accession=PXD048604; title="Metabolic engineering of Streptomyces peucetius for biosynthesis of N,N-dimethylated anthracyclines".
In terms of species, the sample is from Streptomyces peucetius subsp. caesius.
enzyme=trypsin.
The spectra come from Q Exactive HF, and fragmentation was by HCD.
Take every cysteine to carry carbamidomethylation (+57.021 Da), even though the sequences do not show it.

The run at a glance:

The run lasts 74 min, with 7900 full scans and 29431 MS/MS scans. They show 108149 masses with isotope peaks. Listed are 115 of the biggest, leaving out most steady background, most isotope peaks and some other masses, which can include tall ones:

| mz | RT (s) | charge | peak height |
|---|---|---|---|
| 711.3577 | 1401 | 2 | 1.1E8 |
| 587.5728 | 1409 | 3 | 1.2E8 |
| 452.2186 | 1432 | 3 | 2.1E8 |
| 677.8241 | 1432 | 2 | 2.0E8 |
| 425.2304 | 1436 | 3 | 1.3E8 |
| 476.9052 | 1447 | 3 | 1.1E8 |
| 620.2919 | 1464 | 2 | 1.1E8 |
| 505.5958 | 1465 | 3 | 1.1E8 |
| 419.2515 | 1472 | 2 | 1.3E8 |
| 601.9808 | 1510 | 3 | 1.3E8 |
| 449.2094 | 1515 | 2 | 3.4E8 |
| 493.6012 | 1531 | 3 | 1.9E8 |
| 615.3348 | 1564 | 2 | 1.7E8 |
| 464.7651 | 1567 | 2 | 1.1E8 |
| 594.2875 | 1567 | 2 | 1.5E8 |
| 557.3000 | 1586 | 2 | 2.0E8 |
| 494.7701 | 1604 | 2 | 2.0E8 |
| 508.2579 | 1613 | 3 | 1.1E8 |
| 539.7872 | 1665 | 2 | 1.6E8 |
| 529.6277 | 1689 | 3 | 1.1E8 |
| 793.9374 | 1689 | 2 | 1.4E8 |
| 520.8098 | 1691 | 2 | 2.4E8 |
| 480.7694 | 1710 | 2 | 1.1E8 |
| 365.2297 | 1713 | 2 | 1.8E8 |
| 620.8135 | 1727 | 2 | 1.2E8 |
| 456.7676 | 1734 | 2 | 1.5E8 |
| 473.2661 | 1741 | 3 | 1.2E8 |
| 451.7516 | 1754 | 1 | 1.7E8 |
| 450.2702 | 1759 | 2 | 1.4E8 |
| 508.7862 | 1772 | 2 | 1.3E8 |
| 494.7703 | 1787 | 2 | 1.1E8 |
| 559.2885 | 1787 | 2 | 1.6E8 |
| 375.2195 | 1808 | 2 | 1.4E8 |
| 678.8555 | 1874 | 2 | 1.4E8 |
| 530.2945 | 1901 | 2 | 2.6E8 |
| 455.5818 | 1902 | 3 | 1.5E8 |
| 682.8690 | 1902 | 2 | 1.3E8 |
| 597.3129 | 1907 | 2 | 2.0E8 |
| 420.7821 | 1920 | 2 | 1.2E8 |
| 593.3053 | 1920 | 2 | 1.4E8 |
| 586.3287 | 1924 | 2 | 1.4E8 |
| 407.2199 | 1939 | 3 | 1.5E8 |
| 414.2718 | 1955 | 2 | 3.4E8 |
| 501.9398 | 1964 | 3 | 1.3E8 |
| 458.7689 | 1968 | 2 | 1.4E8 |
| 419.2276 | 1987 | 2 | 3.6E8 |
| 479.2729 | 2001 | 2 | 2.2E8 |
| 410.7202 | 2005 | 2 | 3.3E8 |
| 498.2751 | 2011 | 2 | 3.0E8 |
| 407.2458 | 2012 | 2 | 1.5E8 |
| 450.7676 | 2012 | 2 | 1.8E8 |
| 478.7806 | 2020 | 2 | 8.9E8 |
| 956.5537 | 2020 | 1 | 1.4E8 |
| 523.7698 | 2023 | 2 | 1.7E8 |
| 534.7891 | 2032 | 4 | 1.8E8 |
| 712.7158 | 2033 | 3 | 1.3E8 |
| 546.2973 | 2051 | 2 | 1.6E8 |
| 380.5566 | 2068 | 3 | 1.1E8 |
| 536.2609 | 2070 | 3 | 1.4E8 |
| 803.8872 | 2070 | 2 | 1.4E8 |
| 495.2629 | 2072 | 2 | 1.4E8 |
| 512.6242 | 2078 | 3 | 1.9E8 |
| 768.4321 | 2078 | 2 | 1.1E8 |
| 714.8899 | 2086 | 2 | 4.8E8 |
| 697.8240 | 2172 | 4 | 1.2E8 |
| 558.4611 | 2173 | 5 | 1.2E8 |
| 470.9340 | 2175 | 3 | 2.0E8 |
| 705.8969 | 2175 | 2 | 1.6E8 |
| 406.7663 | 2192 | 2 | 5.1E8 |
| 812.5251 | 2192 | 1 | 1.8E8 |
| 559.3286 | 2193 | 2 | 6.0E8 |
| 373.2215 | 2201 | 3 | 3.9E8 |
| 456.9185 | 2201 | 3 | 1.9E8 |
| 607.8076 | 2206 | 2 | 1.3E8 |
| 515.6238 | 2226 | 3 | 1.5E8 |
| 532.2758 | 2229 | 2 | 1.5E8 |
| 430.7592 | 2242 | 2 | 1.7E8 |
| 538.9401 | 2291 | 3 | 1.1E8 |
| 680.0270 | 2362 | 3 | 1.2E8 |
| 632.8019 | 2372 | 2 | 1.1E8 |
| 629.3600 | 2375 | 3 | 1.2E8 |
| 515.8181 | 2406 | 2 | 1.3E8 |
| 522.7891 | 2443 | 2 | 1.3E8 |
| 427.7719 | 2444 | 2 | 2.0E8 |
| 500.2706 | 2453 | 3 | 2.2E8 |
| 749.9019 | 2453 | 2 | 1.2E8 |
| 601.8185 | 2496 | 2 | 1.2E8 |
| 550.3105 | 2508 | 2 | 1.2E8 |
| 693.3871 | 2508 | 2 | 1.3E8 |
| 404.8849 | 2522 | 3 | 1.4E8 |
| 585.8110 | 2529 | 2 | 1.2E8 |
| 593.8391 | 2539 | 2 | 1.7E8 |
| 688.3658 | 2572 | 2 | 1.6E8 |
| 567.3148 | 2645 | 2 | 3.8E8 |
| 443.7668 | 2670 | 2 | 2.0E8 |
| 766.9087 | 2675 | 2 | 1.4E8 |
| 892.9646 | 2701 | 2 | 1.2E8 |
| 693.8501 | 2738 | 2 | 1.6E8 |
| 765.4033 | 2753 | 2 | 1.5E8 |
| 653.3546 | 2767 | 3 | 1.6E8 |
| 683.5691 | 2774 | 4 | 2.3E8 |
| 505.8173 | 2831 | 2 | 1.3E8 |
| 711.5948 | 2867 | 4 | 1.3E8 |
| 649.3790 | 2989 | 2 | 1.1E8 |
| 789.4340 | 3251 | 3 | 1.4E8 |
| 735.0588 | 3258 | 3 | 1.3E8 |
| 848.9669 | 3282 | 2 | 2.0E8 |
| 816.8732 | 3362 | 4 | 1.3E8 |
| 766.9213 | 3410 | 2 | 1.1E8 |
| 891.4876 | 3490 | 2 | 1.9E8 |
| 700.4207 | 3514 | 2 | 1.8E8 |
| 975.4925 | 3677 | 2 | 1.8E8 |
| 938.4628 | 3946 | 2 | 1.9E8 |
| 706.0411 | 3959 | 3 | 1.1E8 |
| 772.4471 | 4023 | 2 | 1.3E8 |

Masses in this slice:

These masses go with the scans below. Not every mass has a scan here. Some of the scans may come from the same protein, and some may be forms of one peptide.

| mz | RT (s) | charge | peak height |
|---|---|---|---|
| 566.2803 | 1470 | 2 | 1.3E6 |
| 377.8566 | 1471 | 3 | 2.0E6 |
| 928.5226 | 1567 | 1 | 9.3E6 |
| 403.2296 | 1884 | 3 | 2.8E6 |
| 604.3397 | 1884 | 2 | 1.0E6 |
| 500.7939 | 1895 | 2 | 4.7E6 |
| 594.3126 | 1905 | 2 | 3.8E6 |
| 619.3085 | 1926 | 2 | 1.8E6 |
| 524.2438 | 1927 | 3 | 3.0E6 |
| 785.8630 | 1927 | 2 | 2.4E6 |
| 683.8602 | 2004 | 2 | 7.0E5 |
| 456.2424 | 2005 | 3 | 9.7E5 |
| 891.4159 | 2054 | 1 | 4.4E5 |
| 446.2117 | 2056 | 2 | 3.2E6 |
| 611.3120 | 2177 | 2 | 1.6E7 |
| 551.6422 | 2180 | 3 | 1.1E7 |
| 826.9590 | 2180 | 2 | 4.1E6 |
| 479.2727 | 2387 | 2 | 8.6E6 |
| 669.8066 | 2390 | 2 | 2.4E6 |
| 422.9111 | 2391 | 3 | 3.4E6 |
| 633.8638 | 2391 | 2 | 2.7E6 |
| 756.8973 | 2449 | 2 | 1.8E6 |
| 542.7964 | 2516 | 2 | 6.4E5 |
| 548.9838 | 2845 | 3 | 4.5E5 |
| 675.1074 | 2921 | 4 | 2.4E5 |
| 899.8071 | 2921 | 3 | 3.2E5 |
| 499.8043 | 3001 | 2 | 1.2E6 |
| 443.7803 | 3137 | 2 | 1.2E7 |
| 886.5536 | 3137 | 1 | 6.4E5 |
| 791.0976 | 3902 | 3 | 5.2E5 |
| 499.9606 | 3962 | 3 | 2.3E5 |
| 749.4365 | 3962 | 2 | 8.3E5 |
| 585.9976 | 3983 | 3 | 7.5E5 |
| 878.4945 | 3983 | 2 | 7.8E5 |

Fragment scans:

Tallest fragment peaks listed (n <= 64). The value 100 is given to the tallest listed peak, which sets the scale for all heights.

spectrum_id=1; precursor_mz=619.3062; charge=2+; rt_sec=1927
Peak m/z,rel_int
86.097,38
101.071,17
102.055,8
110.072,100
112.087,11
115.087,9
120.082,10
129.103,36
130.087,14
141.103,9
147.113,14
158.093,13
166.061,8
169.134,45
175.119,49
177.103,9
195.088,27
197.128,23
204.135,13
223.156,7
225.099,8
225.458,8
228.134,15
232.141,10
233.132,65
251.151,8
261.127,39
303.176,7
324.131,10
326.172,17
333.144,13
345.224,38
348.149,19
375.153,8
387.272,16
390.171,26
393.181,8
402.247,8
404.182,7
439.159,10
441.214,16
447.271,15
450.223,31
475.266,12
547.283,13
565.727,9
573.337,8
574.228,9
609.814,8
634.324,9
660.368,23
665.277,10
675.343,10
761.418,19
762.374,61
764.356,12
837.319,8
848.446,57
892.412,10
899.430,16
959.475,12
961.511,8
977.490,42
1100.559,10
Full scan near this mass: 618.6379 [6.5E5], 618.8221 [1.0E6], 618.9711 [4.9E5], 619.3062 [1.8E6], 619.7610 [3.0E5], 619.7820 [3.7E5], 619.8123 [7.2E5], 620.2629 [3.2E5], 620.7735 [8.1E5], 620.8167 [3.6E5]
Peak annotations: y1 +R at 175.12, y3 +VL at 387.27, y5 +AD at 573.34, y6 +S at 660.37, y7 +T at 761.42, y8 +S at 848.45, y9 +E at 977.49, b2 +M(ox)L at 261.13, b3 +E at 390.17, b6 +STS at 665.28, y1-17 at 158.09, y9-18 at 959.48, b2-64 at 197.13, b3-64 at 326.17, a2 at 233.13, internal TSAD at 375.15, Imm-L/I at 86.10, Imm-E at 102.06, Imm-R-17 at 112.09
Putative peptide: M(ox)LESTSADVLR
How sure: 90%
Other possibilities: -

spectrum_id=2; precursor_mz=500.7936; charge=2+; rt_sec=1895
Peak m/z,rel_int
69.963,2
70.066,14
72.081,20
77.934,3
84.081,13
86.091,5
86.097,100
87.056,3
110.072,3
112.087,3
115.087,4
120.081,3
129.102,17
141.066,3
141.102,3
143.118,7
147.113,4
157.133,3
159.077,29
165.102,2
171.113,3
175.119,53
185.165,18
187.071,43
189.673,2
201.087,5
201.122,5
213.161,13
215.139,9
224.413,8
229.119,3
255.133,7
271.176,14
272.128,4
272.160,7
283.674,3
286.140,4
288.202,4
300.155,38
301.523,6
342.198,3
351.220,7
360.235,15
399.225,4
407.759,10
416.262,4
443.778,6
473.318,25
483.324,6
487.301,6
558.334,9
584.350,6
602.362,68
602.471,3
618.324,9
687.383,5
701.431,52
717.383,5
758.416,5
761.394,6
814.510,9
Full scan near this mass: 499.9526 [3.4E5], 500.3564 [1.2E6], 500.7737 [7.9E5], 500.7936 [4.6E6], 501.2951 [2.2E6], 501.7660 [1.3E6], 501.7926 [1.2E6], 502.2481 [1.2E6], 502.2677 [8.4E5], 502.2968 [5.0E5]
Peak annotations: y1 +R at 175.12, y3 +GK at 360.24, y4 +L at 473.32, y5 +E at 602.36, y6 +V at 701.43, y6^2+ at 351.22, y7 +L at 814.51, y7^2+ at 407.76, b2 +DA at 187.07, b3 +L at 300.16, b4 +V at 399.23, y5-18 at 584.35, a2 at 159.08, a3 at 272.16, internal LG-28 at 143.12, internal LG at 171.11, internal LV-28 at 185.17, internal VE-28 at 201.12, internal LV at 213.16, internal VE at 229.12, Imm-V at 72.08, Imm-K-17 at 84.08, Imm-L/I at 86.10, Imm-R-17 at 112.09
Putative peptide: DALVELGKR
How sure: 99%
Other possibilities: -

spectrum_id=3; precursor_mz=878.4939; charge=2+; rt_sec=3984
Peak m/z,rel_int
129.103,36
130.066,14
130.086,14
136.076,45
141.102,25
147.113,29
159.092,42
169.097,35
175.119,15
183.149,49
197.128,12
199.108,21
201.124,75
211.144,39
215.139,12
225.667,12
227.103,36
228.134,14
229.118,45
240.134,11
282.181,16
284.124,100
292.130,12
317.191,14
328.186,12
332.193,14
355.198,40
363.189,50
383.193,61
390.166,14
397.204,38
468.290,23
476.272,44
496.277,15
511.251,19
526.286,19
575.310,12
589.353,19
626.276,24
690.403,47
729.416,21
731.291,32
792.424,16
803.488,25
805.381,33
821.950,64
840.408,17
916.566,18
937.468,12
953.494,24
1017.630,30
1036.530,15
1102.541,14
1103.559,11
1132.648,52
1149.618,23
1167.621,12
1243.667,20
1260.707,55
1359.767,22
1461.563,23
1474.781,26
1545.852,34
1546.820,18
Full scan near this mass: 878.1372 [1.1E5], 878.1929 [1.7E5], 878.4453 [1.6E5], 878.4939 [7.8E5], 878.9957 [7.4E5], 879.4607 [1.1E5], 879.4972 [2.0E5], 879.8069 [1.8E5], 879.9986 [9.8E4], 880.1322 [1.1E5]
Peak annotations: y1 +K at 147.11, y3 +SE at 363.19, y4 +L at 476.27, y5 +I at 589.35, y6 +T at 690.40, y7 +I at 803.49, y8 +L at 916.57, y9 +T at 1017.63, y10 +D at 1132.65, y11 +Q at 1260.71, y12 +V at 1359.77, y14 +AD at 1545.85, y15^2+ +P at 821.95, b2 +IP at 211.14, b3 +A at 282.18, b4 +D at 397.20, b5 +V at 496.28, b8 +QDT at 840.41, b9 +L at 953.49, b11 +IT at 1167.62, y1-18 at 129.10, y1-17 at 130.09, y11-17 at 1243.67, b11-18 at 1149.62, a2 at 183.15, internal PA-28 at 141.10, internal PA at 169.10, internal TL-18 at 197.13, internal LS at 201.12, internal TL at 215.14, internal VQ at 228.13, internal PAD at 284.12, internal PADV at 383.19, internal PADVQ at 511.25, internal PADVQD at 626.28
Putative peptide: IPADVQDTLITILSEK
How sure: 99%
Other possibilities: -

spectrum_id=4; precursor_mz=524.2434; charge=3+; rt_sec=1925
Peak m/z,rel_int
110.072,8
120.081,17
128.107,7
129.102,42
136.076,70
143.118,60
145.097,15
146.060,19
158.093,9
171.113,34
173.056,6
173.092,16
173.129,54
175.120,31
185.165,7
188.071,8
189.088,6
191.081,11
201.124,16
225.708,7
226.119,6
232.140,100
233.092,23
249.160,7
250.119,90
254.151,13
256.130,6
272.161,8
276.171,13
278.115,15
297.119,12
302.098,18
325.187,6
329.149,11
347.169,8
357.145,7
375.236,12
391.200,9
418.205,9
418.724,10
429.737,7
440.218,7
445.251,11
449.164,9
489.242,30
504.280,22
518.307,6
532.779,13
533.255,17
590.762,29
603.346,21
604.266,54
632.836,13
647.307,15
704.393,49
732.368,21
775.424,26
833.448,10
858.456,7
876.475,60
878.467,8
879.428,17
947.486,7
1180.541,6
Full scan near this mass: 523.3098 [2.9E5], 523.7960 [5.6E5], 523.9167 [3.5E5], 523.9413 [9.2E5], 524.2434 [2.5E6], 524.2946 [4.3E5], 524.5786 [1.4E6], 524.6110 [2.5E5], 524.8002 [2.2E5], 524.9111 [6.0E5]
Peak annotations: y1 +R at 175.12, y6 at 647.31, y10^2+ at 533.26, y11 +D at 1180.54, y11^2+ at 590.76, b3 +YGG at 278.12, b4 +L at 391.20, y1-17 at 158.09, a3 at 250.12, internal APS at 256.13, Imm-Y at 136.08
Putative peptide: YGGLDYAPSADQASR
How sure: 30%
Other possibilities: -

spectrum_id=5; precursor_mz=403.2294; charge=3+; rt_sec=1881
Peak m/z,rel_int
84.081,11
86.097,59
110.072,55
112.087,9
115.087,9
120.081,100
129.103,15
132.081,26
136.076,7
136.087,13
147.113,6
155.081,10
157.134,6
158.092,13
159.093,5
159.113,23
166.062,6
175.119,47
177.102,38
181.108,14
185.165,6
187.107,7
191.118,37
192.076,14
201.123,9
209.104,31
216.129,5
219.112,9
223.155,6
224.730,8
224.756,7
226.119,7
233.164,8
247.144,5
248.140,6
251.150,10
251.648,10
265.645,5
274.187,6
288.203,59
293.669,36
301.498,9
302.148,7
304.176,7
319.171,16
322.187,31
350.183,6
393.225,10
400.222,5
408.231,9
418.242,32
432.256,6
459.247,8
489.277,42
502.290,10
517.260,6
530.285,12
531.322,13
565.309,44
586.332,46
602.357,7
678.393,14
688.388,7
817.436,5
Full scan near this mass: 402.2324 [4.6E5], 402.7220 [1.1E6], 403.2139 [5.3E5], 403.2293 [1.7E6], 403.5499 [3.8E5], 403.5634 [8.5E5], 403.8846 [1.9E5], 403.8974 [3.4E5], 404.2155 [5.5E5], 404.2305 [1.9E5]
Peak annotations: y1 +R at 175.12, y3 +SG at 319.17, y4 +V at 418.24, y5 +F at 565.31, y6 +L at 678.39, y7^2+ +H at 408.23, b2 +AH at 209.10, b3 +L at 322.19, b4 +A at 393.23, b5 +H at 530.29, b5^2+ at 265.65, y1-17 at 158.09, y3-17 at 302.15, b3-18 at 304.18, a2 at 181.11, a5 at 502.29, internal VS-28 at 159.11, internal VS at 187.11, internal HL-28 at 223.16, internal FV at 247.14, internal HL at 251.15, internal HLAH at 459.25, Imm-L/I at 86.10, Imm-H at 110.07, Imm-R-17 at 112.09, Imm-F at 120.08
Putative peptide: AHLAHLFVSGR
How sure: 99%
Other possibilities: -

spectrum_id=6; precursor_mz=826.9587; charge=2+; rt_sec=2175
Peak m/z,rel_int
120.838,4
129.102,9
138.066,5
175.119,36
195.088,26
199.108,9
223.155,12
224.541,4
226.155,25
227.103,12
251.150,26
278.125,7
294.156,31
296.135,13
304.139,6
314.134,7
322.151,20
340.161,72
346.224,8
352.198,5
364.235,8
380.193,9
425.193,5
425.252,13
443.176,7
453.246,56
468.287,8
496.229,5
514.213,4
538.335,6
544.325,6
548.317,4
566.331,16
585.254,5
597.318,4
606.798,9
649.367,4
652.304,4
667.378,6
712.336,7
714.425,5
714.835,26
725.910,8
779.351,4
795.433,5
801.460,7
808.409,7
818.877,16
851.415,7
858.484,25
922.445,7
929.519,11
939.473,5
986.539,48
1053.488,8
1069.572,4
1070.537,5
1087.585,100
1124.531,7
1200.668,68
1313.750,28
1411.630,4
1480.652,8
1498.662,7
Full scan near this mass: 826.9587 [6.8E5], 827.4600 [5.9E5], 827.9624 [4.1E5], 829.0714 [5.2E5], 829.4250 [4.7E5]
Peak annotations: y1 +R at 175.12, y6 at 544.33, y8 +GI at 714.43, y9 +S at 801.46, y10 +G at 858.48, y11 +A at 929.52, y12 +G at 986.54, y13 +T at 1087.59, y14 +I at 1200.67, y15 +L at 1313.75, y16^2+ +H at 725.91, b3 +TTH at 340.16, b4 +L at 453.25, b5 +I at 566.33, b6 +T at 667.38, b8 +GA at 795.43, y13-18 at 1069.57, b3-18 at 322.15, b5-18 at 548.32, b6-18 at 649.37, a4 at 425.25, a5 at 538.34, internal HL-28 at 223.16, internal HL at 251.15, internal THL at 352.20, internal HLI at 364.24
Putative peptide: TTHLITGAGSGIGAAVAR
How sure: 99%
Other possibilities: -

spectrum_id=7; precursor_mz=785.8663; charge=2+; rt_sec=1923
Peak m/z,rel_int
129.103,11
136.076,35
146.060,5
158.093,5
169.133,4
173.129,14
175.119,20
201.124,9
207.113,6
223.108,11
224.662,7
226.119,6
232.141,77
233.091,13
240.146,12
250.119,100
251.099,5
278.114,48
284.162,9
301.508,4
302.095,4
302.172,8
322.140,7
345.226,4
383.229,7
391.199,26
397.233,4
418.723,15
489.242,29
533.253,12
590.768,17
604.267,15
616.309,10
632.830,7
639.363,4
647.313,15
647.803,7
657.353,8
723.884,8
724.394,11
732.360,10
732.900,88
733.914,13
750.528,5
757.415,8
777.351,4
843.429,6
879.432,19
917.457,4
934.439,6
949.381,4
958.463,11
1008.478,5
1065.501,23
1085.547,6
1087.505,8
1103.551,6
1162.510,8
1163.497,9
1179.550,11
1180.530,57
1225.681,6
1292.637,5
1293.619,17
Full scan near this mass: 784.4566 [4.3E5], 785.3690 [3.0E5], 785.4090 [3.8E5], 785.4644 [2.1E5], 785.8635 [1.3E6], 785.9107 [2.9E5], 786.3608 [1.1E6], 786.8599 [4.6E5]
Peak annotations: y1 +R at 175.12, y2 +G at 232.14, y5 +AAD at 489.24, y6 +D at 604.27, y7 +K at 732.36, y8 +F at 879.43, y9 +E at 1008.48, y10 +G at 1065.50, y10^2+ at 533.25, y11 +N at 1179.55, y12 +I at 1292.64, b2 +NY at 278.11, b3 +I at 391.20, y1-17 at 158.09, y11-17 at 1162.51, a2 at 250.12, Imm-Y at 136.08
Putative peptide: NYINGEFKDAADGR via the M+1 peak
How sure: 90%
Other possibilities: -

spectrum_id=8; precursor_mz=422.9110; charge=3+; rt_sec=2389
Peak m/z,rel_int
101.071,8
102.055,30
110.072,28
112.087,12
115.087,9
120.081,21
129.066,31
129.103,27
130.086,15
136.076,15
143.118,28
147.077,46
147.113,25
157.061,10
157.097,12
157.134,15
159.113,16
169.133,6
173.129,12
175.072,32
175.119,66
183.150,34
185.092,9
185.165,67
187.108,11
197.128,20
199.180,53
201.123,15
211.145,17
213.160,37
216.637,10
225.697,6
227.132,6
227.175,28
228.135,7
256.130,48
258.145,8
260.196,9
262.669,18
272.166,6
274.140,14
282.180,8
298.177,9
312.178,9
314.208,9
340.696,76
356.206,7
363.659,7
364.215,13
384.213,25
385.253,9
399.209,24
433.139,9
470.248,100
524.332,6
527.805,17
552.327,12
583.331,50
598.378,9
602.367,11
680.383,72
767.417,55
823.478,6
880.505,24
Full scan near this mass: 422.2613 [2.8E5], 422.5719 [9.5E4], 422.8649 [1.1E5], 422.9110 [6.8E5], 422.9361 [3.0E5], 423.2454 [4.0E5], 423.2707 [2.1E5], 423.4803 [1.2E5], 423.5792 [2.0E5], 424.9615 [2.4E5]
Peak annotations: y1 +R at 175.12, y2 +H at 312.18, y3 +S at 399.21, y4 +A at 470.25, y5 +L at 583.33, y6 +P at 680.38, y6^2+ at 340.70, y7 +S at 767.42, y7^2+ at 384.21, y8 +L at 880.51, b2 +SS at 175.07, b3 +V at 274.14, b2-18 at 157.06, b3-18 at 256.13, a2 at 147.08, internal SP-28 at 157.10, internal SV-28 at 159.11, internal LS-28 at 173.13, internal PL-28 at 183.15, internal SP at 185.09, internal VL-28 at 185.17, internal SV at 187.11, internal LL-28 at 199.18, internal LS at 201.12, internal PL at 211.15, internal VL at 213.16, internal LL at 227.18, internal PLA at 282.18, internal LSP at 298.18, internal LLS at 314.21, Imm-H at 110.07, Imm-R-17 at 112.09
Putative peptide: SSVLLSPLASHR
How sure: 99%
Other possibilities: -

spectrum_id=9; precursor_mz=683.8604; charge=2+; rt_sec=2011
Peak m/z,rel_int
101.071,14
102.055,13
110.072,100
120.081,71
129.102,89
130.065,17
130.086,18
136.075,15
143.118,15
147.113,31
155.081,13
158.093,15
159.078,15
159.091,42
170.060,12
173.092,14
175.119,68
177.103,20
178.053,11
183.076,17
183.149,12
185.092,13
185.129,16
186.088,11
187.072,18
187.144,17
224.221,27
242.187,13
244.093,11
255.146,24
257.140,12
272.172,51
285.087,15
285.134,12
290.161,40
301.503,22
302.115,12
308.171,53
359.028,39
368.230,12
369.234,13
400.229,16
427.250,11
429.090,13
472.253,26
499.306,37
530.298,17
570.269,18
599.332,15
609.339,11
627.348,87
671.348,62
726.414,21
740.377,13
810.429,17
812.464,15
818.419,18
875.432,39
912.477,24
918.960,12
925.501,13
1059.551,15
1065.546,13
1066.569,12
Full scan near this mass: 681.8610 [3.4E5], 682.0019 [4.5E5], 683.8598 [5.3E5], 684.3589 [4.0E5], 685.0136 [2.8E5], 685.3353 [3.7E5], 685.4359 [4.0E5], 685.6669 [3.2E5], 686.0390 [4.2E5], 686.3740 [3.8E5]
Peak annotations: y1 +K at 147.11, y5 at 530.30, y6 +P at 627.35, y7 +V at 726.41, y9 +AD at 912.48, y10 +F at 1059.55, b3 +GIH at 308.17, b7 at 740.38, y1-18 at 129.10, y1-17 at 130.09, y6-18 at 609.34, b3-18 at 290.16, a2 at 143.12, Imm-Q at 101.07, Imm-H at 110.07, Imm-F at 120.08
Putative peptide: GIHFADVPPSQAK
How sure: 99%
Other possibilities: -

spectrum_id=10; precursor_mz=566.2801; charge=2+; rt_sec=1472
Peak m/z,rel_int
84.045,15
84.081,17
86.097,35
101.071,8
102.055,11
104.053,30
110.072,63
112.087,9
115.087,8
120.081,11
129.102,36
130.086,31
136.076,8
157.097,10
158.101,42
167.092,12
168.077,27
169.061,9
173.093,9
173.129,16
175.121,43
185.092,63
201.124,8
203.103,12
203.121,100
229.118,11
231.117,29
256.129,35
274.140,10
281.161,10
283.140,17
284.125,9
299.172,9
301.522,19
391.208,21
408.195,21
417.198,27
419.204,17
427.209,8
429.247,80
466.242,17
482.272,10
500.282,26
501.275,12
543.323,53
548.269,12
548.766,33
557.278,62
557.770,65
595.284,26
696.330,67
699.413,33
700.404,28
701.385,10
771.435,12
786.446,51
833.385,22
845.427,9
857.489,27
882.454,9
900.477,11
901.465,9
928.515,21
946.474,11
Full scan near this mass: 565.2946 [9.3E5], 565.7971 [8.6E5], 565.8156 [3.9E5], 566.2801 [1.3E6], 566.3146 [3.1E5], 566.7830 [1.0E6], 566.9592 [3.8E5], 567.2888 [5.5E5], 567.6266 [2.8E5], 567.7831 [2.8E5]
Peak annotations: y1 +R at 175.12, y4 +SFG at 466.24, y5 +E at 595.28, y6 +T at 696.33, y7 +H at 833.39, y7^2+ at 417.20, y8 +L at 946.47, b3 +QGL at 299.17, y7-18^2+ at 408.20, b2-18 at 168.08, b2-17 at 169.06, b3-18 at 281.16, b4-17 at 419.20, a1 at 101.07, precursor-18^2+ at 557.28, precursor-17^2+ at 557.77, Imm-E-18 at 84.05, Imm-L/I at 86.10, Imm-E at 102.06, Imm-H at 110.07, Imm-R-17 at 112.09, Imm-F at 120.08
Putative peptide: QGLHTESFGR
How sure: 99%
Other possibilities: -

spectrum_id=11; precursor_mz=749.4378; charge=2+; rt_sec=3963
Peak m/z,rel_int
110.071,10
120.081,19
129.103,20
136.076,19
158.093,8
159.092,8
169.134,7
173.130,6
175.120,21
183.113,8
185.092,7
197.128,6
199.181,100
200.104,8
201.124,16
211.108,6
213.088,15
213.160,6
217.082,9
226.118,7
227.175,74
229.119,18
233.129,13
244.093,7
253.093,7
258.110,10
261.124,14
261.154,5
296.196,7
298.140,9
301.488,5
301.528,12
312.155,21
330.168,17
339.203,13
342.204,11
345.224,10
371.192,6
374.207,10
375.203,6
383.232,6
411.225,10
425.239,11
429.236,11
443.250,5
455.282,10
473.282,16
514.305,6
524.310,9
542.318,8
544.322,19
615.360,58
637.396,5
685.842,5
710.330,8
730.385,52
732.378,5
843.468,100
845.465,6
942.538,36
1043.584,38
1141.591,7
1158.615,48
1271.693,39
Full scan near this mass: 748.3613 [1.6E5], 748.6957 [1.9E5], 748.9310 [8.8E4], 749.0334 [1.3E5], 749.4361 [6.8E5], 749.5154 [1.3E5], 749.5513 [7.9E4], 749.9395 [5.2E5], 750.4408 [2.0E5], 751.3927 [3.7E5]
Peak annotations: y1 +R at 175.12, y3 +GL at 345.22, y4 +Q at 473.28, y5 +A at 544.32, y6 +A at 615.36, y7 +D at 730.39, y8 +L at 843.47, y9 +V at 942.54, y10 +T at 1043.58, y11 +D at 1158.62, y12 +L at 1271.69, b2 +LL at 227.18, b4 +LD at 455.28, y1-17 at 158.09, y11-17 at 1141.59, b6-18 at 637.40, a2 at 199.18, internal TV-28 at 173.13, internal TV-18 at 183.11, internal AQ at 200.10, internal TV at 201.12, internal VL at 213.16, internal DT at 217.08, internal LD at 229.12, internal DAA at 258.11, internal LDT-18 at 312.16, internal LDT at 330.17, internal LLD at 342.20, internal LDAA at 371.19, internal LDTV at 429.24, internal LLDT at 443.25
Putative peptide: LLLDTVLDAAQGLR
How sure: 99%
Other possibilities: -

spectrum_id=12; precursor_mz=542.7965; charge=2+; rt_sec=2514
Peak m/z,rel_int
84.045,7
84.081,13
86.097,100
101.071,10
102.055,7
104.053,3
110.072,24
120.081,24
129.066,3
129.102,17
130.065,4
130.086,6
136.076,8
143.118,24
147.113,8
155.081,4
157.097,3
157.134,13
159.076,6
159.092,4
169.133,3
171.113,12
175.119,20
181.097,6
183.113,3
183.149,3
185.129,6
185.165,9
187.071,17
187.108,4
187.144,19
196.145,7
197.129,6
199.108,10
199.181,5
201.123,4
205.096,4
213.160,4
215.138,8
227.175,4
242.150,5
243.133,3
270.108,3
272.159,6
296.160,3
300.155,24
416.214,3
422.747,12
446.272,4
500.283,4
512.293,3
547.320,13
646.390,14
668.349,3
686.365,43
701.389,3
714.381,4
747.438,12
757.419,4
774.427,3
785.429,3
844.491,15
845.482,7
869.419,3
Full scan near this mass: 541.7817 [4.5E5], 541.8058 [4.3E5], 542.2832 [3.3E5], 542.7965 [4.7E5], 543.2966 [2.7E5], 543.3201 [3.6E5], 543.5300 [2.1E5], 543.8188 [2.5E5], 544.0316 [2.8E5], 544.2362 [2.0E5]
Peak annotations: y1 +R at 175.12, y6 at 686.37, y7 +V at 785.43, b2 +DA at 187.07, b3 +L at 300.16, y6-18 at 668.35, a2 at 159.08, a3 at 272.16, Imm-L/I at 86.10, Imm-M at 104.05
Putative peptide: DALVPSPVMR
How sure: 90%
Other possibilities: -
Likely co-fragmented peptide: AGLPTVTASLR, 2+, precursor 543.32. Ions: b2 at 129.07, b3 at 242.15, y4 at 446.27, y5 at 547.32, y6 at 646.39, y7 at 747.44, y8 at 844.49

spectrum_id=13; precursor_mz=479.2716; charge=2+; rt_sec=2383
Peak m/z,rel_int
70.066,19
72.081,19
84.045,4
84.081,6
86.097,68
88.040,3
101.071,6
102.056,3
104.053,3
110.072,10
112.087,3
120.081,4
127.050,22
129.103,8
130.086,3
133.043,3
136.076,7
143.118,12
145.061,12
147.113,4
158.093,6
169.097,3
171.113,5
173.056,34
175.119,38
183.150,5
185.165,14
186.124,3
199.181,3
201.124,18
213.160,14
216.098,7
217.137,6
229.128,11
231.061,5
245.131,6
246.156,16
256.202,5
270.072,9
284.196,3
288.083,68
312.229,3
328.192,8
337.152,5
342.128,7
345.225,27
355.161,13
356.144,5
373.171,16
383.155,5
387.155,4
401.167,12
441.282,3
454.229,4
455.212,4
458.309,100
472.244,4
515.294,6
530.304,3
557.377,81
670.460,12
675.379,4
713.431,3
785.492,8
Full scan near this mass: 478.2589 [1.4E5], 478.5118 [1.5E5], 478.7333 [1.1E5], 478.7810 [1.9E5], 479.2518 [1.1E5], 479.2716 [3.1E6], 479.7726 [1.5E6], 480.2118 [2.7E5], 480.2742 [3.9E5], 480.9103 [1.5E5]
Peak annotations: y1 +R at 175.12, y2 +A at 246.16, y3 +V at 345.23, y4 +L at 458.31, y5 +V at 557.38, y6 +L at 670.46, y7 +D at 785.49, b2 +GD at 173.06, b3 +D at 288.08, b4 +L at 401.17, y1-17 at 158.09, y2-17 at 229.13, y4-17 at 441.28, b3-18 at 270.07, b4-18 at 383.16, a2 at 145.06, a4 at 373.17, internal VA-28 at 143.12, internal VA at 171.11, internal LV-28 at 185.17, internal LV at 213.16, internal DD at 231.06, internal LVA at 284.20, internal VLV at 312.23, Imm-V at 72.08, Imm-L/I at 86.10, Imm-D at 88.04, Imm-R-17 at 112.09
Putative peptide: GDDLVLVAR
How sure: 99%
Other possibilities: -

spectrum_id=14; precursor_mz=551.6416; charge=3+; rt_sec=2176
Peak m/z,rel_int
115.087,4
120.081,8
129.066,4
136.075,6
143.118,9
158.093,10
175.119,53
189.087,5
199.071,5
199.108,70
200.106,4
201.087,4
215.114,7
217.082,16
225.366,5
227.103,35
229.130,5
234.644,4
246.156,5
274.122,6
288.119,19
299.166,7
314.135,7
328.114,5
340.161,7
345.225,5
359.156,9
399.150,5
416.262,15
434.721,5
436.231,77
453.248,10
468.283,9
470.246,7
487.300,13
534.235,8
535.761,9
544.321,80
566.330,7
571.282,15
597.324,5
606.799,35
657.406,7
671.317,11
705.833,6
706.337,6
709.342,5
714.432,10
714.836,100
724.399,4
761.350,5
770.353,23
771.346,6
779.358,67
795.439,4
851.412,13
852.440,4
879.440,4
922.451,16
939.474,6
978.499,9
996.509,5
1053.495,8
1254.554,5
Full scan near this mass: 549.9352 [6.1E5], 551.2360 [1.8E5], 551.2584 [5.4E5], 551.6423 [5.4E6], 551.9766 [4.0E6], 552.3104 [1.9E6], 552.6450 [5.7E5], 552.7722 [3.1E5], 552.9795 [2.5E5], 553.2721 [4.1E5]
The same neutral mass as scan 6, at another charge and at about the same time. Shared peaks include scan 6's b3, b4, b5, b8, y1, y6 and y8.
Peak annotations: y1 +R at 175.12, y2 +A at 246.16, y3 +V at 345.23, y4 +A at 416.26, y5 +A at 487.30, y6 +G at 544.32, y7 +I at 657.41, y8 +G at 714.43, b3 +TTH at 340.16, b4 +L at 453.25, b5 +I at 566.33, b7 +TG at 724.40, b8 +A at 795.44, b10^2+ +GS at 470.25, b11 +G at 996.51, y1-17 at 158.09, y2-17 at 229.13, b11-18 at 978.50
Putative peptide: TTHLITGAGSGIGAAVAR
How sure: 99%
Other possibilities: -

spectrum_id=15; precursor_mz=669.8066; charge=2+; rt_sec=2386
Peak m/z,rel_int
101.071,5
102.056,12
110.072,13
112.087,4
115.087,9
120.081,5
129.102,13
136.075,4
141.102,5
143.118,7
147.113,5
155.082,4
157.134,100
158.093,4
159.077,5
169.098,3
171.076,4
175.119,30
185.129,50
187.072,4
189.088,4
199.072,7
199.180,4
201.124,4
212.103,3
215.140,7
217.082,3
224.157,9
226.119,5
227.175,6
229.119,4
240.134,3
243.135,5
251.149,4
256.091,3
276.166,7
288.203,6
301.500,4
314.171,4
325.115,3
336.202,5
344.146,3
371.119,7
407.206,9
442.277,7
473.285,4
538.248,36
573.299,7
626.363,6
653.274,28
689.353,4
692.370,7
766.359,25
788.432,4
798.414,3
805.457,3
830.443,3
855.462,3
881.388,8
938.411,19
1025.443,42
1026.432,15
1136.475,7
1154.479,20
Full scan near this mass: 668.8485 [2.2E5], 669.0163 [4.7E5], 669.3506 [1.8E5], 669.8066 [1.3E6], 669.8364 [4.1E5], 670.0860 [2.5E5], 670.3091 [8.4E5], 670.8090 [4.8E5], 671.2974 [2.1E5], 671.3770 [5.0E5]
Peak annotations: y1 +R at 175.12, y2 +T at 276.17, y3 +M at 407.21, y4 +M at 538.25, y5 +D at 653.27, y6 +I at 766.36, y7 +D at 881.39, y8 +G at 938.41, y9 +S at 1025.44, y10 +E at 1154.48, b2 +AL at 185.13, b3 +E at 314.17, y1-17 at 158.09, y10-18 at 1136.48, a2 at 157.13, internal ES-28 at 189.09, internal ES-18 at 199.07, internal DI-28 at 201.12, internal LE-28 at 215.14, internal ES at 217.08, internal DI at 229.12, internal LE at 243.14, internal DID at 344.15, Imm-E at 102.06, Imm-R-17 at 112.09
Putative peptide: ALESGDIDMMTR
How sure: 99%
Other possibilities: -

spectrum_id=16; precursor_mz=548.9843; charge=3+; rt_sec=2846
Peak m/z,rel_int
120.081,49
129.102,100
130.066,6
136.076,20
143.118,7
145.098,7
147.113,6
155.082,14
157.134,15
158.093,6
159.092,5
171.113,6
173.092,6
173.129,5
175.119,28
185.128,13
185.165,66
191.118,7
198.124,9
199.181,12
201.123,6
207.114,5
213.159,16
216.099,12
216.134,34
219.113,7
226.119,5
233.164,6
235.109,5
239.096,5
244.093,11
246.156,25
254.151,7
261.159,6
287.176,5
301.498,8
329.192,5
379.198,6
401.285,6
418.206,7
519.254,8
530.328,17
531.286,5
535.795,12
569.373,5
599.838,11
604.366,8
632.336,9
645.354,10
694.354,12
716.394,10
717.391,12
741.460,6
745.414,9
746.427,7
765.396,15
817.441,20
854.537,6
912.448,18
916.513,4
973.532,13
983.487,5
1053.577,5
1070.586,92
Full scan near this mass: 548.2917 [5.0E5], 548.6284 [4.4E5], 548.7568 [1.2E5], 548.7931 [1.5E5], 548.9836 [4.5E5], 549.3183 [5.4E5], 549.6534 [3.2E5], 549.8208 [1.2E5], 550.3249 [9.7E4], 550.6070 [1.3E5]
Peak annotations: y1 +R at 175.12, y3 +LI at 401.29, y4 +E at 530.33, y5 +D at 645.35, y6 +A at 716.39, y7 +T at 817.44, y8 +V at 916.51, y9 +G at 973.53, y10 +P at 1070.59, y10^2+ at 535.80, y11^2+ +K at 599.84, b2 +VL at 213.16, y1-17 at 158.09, a2 at 185.17, internal TA-28 at 145.10, internal PG at 155.08, internal TA at 173.09, internal VT-28 at 173.13, internal SK-18 at 198.12, internal VT at 201.12, internal FS-28 at 207.11, internal SK at 216.13, internal LF-28 at 233.16, internal FS at 235.11, internal PGV at 254.15, internal LF at 261.16, Imm-F at 120.08
Putative peptide: VLFSKPGVTADELIR
How sure: 99%
Other possibilities: -
Likely co-fragmented peptide: IAFAYLGDAR, 2+, precursor 548.79. Ions: b2 at 185.13, y2 at 246.16, y4 at 418.21, y5 at 531.29, y6 at 694.35, y9 at 983.49

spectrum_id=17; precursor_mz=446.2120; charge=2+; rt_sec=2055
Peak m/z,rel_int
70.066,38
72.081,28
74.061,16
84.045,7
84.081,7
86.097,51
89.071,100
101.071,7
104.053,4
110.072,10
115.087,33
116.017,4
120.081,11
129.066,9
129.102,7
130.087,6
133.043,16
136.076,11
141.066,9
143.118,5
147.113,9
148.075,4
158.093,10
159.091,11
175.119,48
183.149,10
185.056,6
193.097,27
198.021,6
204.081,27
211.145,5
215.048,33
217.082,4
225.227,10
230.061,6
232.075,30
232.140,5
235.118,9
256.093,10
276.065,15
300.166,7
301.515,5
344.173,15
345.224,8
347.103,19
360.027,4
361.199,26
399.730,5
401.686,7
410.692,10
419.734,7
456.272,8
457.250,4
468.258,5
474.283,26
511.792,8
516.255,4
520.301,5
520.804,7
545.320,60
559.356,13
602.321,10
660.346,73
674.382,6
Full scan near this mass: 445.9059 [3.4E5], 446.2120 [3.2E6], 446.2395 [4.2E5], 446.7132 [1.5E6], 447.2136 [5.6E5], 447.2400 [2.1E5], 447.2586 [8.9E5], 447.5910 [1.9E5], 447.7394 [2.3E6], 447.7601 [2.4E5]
Peak annotations: y1 +R at 175.12, y2 +W at 361.20, y3 +L at 474.28, y4 +A at 545.32, y5 +D at 660.35, y6^2+ +C at 410.69, b2 +AC at 232.08, b3 +D at 347.10, y1-17 at 158.09, y2-17 at 344.17, y3-18 at 456.27, y6-18^2+ at 401.69, a2 at 204.08, internal CD at 276.07, Imm-L/I at 86.10, Imm-C(cam) at 133.04, Imm-W at 159.09
Putative peptide: ACDALWR
How sure: 99%
Other possibilities: -

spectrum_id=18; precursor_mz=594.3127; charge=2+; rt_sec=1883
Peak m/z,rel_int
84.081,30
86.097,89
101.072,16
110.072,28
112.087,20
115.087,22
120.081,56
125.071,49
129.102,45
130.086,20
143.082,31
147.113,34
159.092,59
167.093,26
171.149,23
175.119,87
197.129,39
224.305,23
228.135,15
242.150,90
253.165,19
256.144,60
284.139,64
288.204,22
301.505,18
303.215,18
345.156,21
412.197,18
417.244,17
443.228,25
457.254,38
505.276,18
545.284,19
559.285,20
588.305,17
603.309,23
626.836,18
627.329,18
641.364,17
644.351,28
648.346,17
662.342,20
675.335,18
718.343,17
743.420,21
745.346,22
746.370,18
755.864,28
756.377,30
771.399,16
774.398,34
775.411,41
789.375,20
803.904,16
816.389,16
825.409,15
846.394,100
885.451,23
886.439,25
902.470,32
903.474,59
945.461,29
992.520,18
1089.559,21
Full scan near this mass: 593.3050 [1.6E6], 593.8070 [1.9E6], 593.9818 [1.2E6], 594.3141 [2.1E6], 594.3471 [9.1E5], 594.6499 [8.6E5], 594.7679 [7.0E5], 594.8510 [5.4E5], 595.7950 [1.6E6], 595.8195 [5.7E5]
Peak annotations: no assignments
Putative peptide: not identified

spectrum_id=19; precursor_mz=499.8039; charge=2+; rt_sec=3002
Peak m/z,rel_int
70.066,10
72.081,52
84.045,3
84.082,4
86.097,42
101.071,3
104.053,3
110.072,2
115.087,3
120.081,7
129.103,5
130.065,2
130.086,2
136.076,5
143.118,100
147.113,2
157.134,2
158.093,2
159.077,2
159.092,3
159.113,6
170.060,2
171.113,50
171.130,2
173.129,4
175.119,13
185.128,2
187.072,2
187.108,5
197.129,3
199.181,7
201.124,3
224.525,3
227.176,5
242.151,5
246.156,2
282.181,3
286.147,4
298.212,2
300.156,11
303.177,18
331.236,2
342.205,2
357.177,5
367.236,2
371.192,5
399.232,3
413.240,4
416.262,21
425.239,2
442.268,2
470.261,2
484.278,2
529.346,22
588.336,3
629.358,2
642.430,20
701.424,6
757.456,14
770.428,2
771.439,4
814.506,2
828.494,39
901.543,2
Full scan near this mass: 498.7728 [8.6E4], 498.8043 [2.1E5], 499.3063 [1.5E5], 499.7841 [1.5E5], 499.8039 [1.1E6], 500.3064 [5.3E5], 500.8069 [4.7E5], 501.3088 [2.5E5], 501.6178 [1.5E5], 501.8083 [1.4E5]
Peak annotations: y1 +R at 175.12, y2 +A at 246.16, y3 +G at 303.18, y4 +L at 416.26, y5 +L at 529.35, y6 +L at 642.43, y7 +D at 757.46, y8 +A at 828.49, b2 +AV at 171.11, b3 +A at 242.15, b4 +D at 357.18, b5 +L at 470.26, y1-17 at 158.09, y3-17 at 286.15, y4-17 at 399.23, a2 at 143.12, a5 at 442.27, internal AD-28 at 159.08, internal AD at 187.07, internal LL-28 at 199.18, internal LL at 227.18, internal ADL at 300.16, internal DLL at 342.21, internal ADLL at 413.24, Imm-V at 72.08, Imm-L/I at 86.10
Putative peptide: AVADLLLGAR
How sure: 99%
Other possibilities: -

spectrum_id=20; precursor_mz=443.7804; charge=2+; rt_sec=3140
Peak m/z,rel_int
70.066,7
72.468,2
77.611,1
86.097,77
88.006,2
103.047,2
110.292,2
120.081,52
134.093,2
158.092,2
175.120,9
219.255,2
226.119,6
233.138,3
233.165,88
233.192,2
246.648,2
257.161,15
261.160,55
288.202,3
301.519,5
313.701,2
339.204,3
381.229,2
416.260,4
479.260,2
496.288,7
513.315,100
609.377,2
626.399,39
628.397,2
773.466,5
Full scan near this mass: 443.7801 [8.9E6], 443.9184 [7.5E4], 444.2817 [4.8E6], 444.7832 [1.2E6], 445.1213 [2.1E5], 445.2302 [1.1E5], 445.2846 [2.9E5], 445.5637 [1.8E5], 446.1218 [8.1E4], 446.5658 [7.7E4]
Peak annotations: y1 +R at 175.12, y2 +L at 288.20, y3 +Q at 416.26, y4 +P at 513.32, y4^2+ at 257.16, y5 +L at 626.40, y5^2+ at 313.70, y6 +F at 773.47, b2 +LF at 261.16, y1-17 at 158.09, y4-17 at 496.29, y5-17 at 609.38, a2 at 233.17, internal PQ at 226.12, internal LPQ at 339.20, Imm-P at 70.07, Imm-L/I at 86.10, Imm-F at 120.08
Putative peptide: LFLPQLR
How sure: 99%
Other possibilities: -

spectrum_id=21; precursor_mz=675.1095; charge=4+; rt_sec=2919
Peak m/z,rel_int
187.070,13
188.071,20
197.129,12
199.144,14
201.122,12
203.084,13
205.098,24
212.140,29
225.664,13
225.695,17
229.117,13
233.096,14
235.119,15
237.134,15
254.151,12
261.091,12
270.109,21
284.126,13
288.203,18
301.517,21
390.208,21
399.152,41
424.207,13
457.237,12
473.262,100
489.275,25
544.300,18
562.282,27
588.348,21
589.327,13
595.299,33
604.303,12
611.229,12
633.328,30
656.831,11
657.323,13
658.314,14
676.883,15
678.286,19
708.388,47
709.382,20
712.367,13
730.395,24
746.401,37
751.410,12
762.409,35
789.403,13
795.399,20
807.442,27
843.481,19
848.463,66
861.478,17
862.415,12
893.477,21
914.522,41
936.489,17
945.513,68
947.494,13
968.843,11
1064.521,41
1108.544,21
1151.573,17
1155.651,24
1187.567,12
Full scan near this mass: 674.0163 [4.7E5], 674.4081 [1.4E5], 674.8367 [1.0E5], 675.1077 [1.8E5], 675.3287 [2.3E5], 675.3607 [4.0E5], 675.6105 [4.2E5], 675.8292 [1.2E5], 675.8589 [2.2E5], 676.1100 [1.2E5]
Peak annotations: y4 at 390.21, y5 +V at 489.28, y6 +V at 588.35, y7 +Y at 751.41, y8 +P at 848.46, y9 +P at 945.51, y9^2+ at 473.26, y11 +PL at 1155.65, b5 at 544.30, b7 +SV at 730.40, b8 +L at 843.48, b9 +A at 914.52, b13^2+ at 656.83, internal PAD at 284.13, internal PADD at 399.15
Putative peptide: LGHHVSVLAPADDETPLPPYVVSAGR
How sure: 90%
Other possibilities: -

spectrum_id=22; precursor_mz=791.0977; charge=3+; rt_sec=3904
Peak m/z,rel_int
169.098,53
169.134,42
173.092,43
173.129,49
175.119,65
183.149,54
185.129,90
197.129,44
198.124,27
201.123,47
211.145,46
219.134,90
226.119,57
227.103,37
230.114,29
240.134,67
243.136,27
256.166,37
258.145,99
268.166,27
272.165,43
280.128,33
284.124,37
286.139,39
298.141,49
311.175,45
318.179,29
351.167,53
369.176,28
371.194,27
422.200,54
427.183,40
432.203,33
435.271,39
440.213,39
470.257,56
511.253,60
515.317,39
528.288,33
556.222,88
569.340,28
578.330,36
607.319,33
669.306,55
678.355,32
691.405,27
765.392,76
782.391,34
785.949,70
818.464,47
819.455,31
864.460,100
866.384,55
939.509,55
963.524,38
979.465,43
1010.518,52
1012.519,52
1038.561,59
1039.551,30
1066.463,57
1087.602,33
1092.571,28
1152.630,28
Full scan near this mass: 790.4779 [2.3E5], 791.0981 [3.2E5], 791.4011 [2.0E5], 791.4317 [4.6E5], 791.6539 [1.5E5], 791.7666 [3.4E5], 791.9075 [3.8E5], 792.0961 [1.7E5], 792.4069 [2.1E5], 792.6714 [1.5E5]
Peak annotations: y1 +R at 175.12, y3 +IF at 435.27, y5 +GD at 607.32, y6 +A at 678.36, y7 +S at 765.39, y8 +V at 864.46, y9 +V at 963.52, b5 at 569.34, b10 at 939.51, b10^2+ at 470.26, b11 +V at 1038.56
Putative peptide: VRVVDGAGNAVLEQVVSAGDIFR
How sure: 90%
Other possibilities: -

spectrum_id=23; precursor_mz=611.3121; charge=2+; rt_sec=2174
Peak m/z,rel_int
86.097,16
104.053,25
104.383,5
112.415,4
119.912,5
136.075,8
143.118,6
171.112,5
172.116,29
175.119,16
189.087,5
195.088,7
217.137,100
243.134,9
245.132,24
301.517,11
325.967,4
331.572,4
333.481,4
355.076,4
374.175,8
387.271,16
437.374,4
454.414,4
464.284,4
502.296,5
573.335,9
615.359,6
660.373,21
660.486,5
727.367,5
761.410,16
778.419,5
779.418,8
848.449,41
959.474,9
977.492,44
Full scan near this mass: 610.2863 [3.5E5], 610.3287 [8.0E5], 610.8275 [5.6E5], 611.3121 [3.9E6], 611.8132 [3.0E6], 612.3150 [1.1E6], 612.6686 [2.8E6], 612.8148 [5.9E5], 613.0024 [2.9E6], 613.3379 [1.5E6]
Compared with scan 1, this peptide measures about 15.99 Da lighter. The peaks in common include scan 1's y1, y3, y5, y6, y7, y8 and y9. Moved by the same mass: that scan's b2 to 245.13, b3 to 374.18.
Peak annotations: y1 +R at 175.12, y3 +VL at 387.27, y4 +D at 502.30, y5 +A at 573.34, y6 +S at 660.37, y7 +T at 761.41, y8 +S at 848.45, y9 +E at 977.49, b2 +ML at 245.13, b3 +E at 374.18, y9-18 at 959.47, a2 at 217.14, internal ST at 189.09, internal LE at 243.13, Imm-L/I at 86.10, Imm-M at 104.05
Putative peptide: MLESTSADVLR
How sure: 99%
Other possibilities: -

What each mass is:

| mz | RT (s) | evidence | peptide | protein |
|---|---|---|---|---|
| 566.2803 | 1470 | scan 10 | QGLHTESFGR | paaC |
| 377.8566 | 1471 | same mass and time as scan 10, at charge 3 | QGLHTESFGR | paaC |
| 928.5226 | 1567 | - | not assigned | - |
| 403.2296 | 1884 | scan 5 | AHLAHLFVSGR | - |
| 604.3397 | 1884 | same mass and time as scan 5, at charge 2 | AHLAHLFVSGR | - |
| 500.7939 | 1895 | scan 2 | DALVELGKR | - |
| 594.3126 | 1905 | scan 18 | not assigned | - |
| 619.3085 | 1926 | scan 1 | M(ox)LESTSADVLR | - |
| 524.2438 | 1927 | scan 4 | YGGLDYAPSADQASR (only a guess) | - |
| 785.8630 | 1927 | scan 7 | NYINGEFKDAADGR via the M+1 peak | - |
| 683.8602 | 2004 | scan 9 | GIHFADVPPSQAK | rfbC |
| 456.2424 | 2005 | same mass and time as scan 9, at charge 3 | GIHFADVPPSQAK | rfbC |
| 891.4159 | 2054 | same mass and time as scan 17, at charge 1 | ACDALWR | paaC |
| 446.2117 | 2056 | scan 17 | ACDALWR | paaC |
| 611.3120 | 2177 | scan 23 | MLESTSADVLR | - |
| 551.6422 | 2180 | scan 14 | TTHLITGAGSGIGAAVAR | SDR family oxidoreductase (A0ABY6IEG0) |
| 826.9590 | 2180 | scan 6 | TTHLITGAGSGIGAAVAR | SDR family oxidoreductase (A0ABY6IEG0) |
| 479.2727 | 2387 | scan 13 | GDDLVLVAR | SDR family oxidoreductase (A0ABY6IEG0) |
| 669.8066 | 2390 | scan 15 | ALESGDIDMMTR | - |
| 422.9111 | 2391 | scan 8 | SSVLLSPLASHR | - |
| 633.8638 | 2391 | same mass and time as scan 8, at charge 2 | SSVLLSPLASHR | - |
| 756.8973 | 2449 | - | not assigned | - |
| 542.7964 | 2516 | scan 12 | DALVPSPVMR | AAA family ATPase (A0ABY6ICJ8) |
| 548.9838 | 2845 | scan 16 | VLFSKPGVTADELIR | NYN domain-containing protein (A0ABY6I452) |
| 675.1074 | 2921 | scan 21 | LGHHVSVLAPADDETPLPPYVVSAGR | - |
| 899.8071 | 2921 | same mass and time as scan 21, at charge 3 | LGHHVSVLAPADDETPLPPYVVSAGR | - |
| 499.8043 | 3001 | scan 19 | AVADLLLGAR | - |
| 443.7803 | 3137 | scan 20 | LFLPQLR | SDR family oxidoreductase (A0ABY6IEG0) |
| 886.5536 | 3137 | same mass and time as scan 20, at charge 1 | LFLPQLR | SDR family oxidoreductase (A0ABY6IEG0) |
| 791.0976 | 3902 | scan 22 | VRVVDGAGNAVLEQVVSAGDIFR | - |
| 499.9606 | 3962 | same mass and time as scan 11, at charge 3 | LLLDTVLDAAQGLR | NYN domain-containing protein (A0ABY6I452) |
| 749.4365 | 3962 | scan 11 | LLLDTVLDAAQGLR | NYN domain-containing protein (A0ABY6I452) |
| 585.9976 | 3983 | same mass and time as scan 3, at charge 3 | IPADVQDTLITILSEK | AAA family ATPase (A0ABY6ICJ8) |
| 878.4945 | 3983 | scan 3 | IPADVQDTLITILSEK | AAA family ATPase (A0ABY6ICJ8) |

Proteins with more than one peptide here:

- Scans 3 and 12: 2 peptides of AAA family ATPase (OGH68_22335, A0ABY6ICJ8). These scans cover residues 145-154 and 170-185 of its 370 residues.
- Scans 6, 13, 14 and 20: 3 peptides of SDR family oxidoreductase (OGH68_25935, A0ABY6IEG0). These scans cover residues 2-19, 25-33 and 114-120 of its 229 residues.
- Scans 10 and 17: 2 peptides of Phenylacetate-CoA oxygenase subunit PaaC (paaC, A0ABY6ILK2). These scans cover residues 149-155 and 209-218 of its 235 residues.
- Scans 11 and 16: 2 peptides of NYN domain-containing protein (OGH68_09375, A0ABY6I452). These scans cover residues 266-279 and 394-408 of its 454 residues.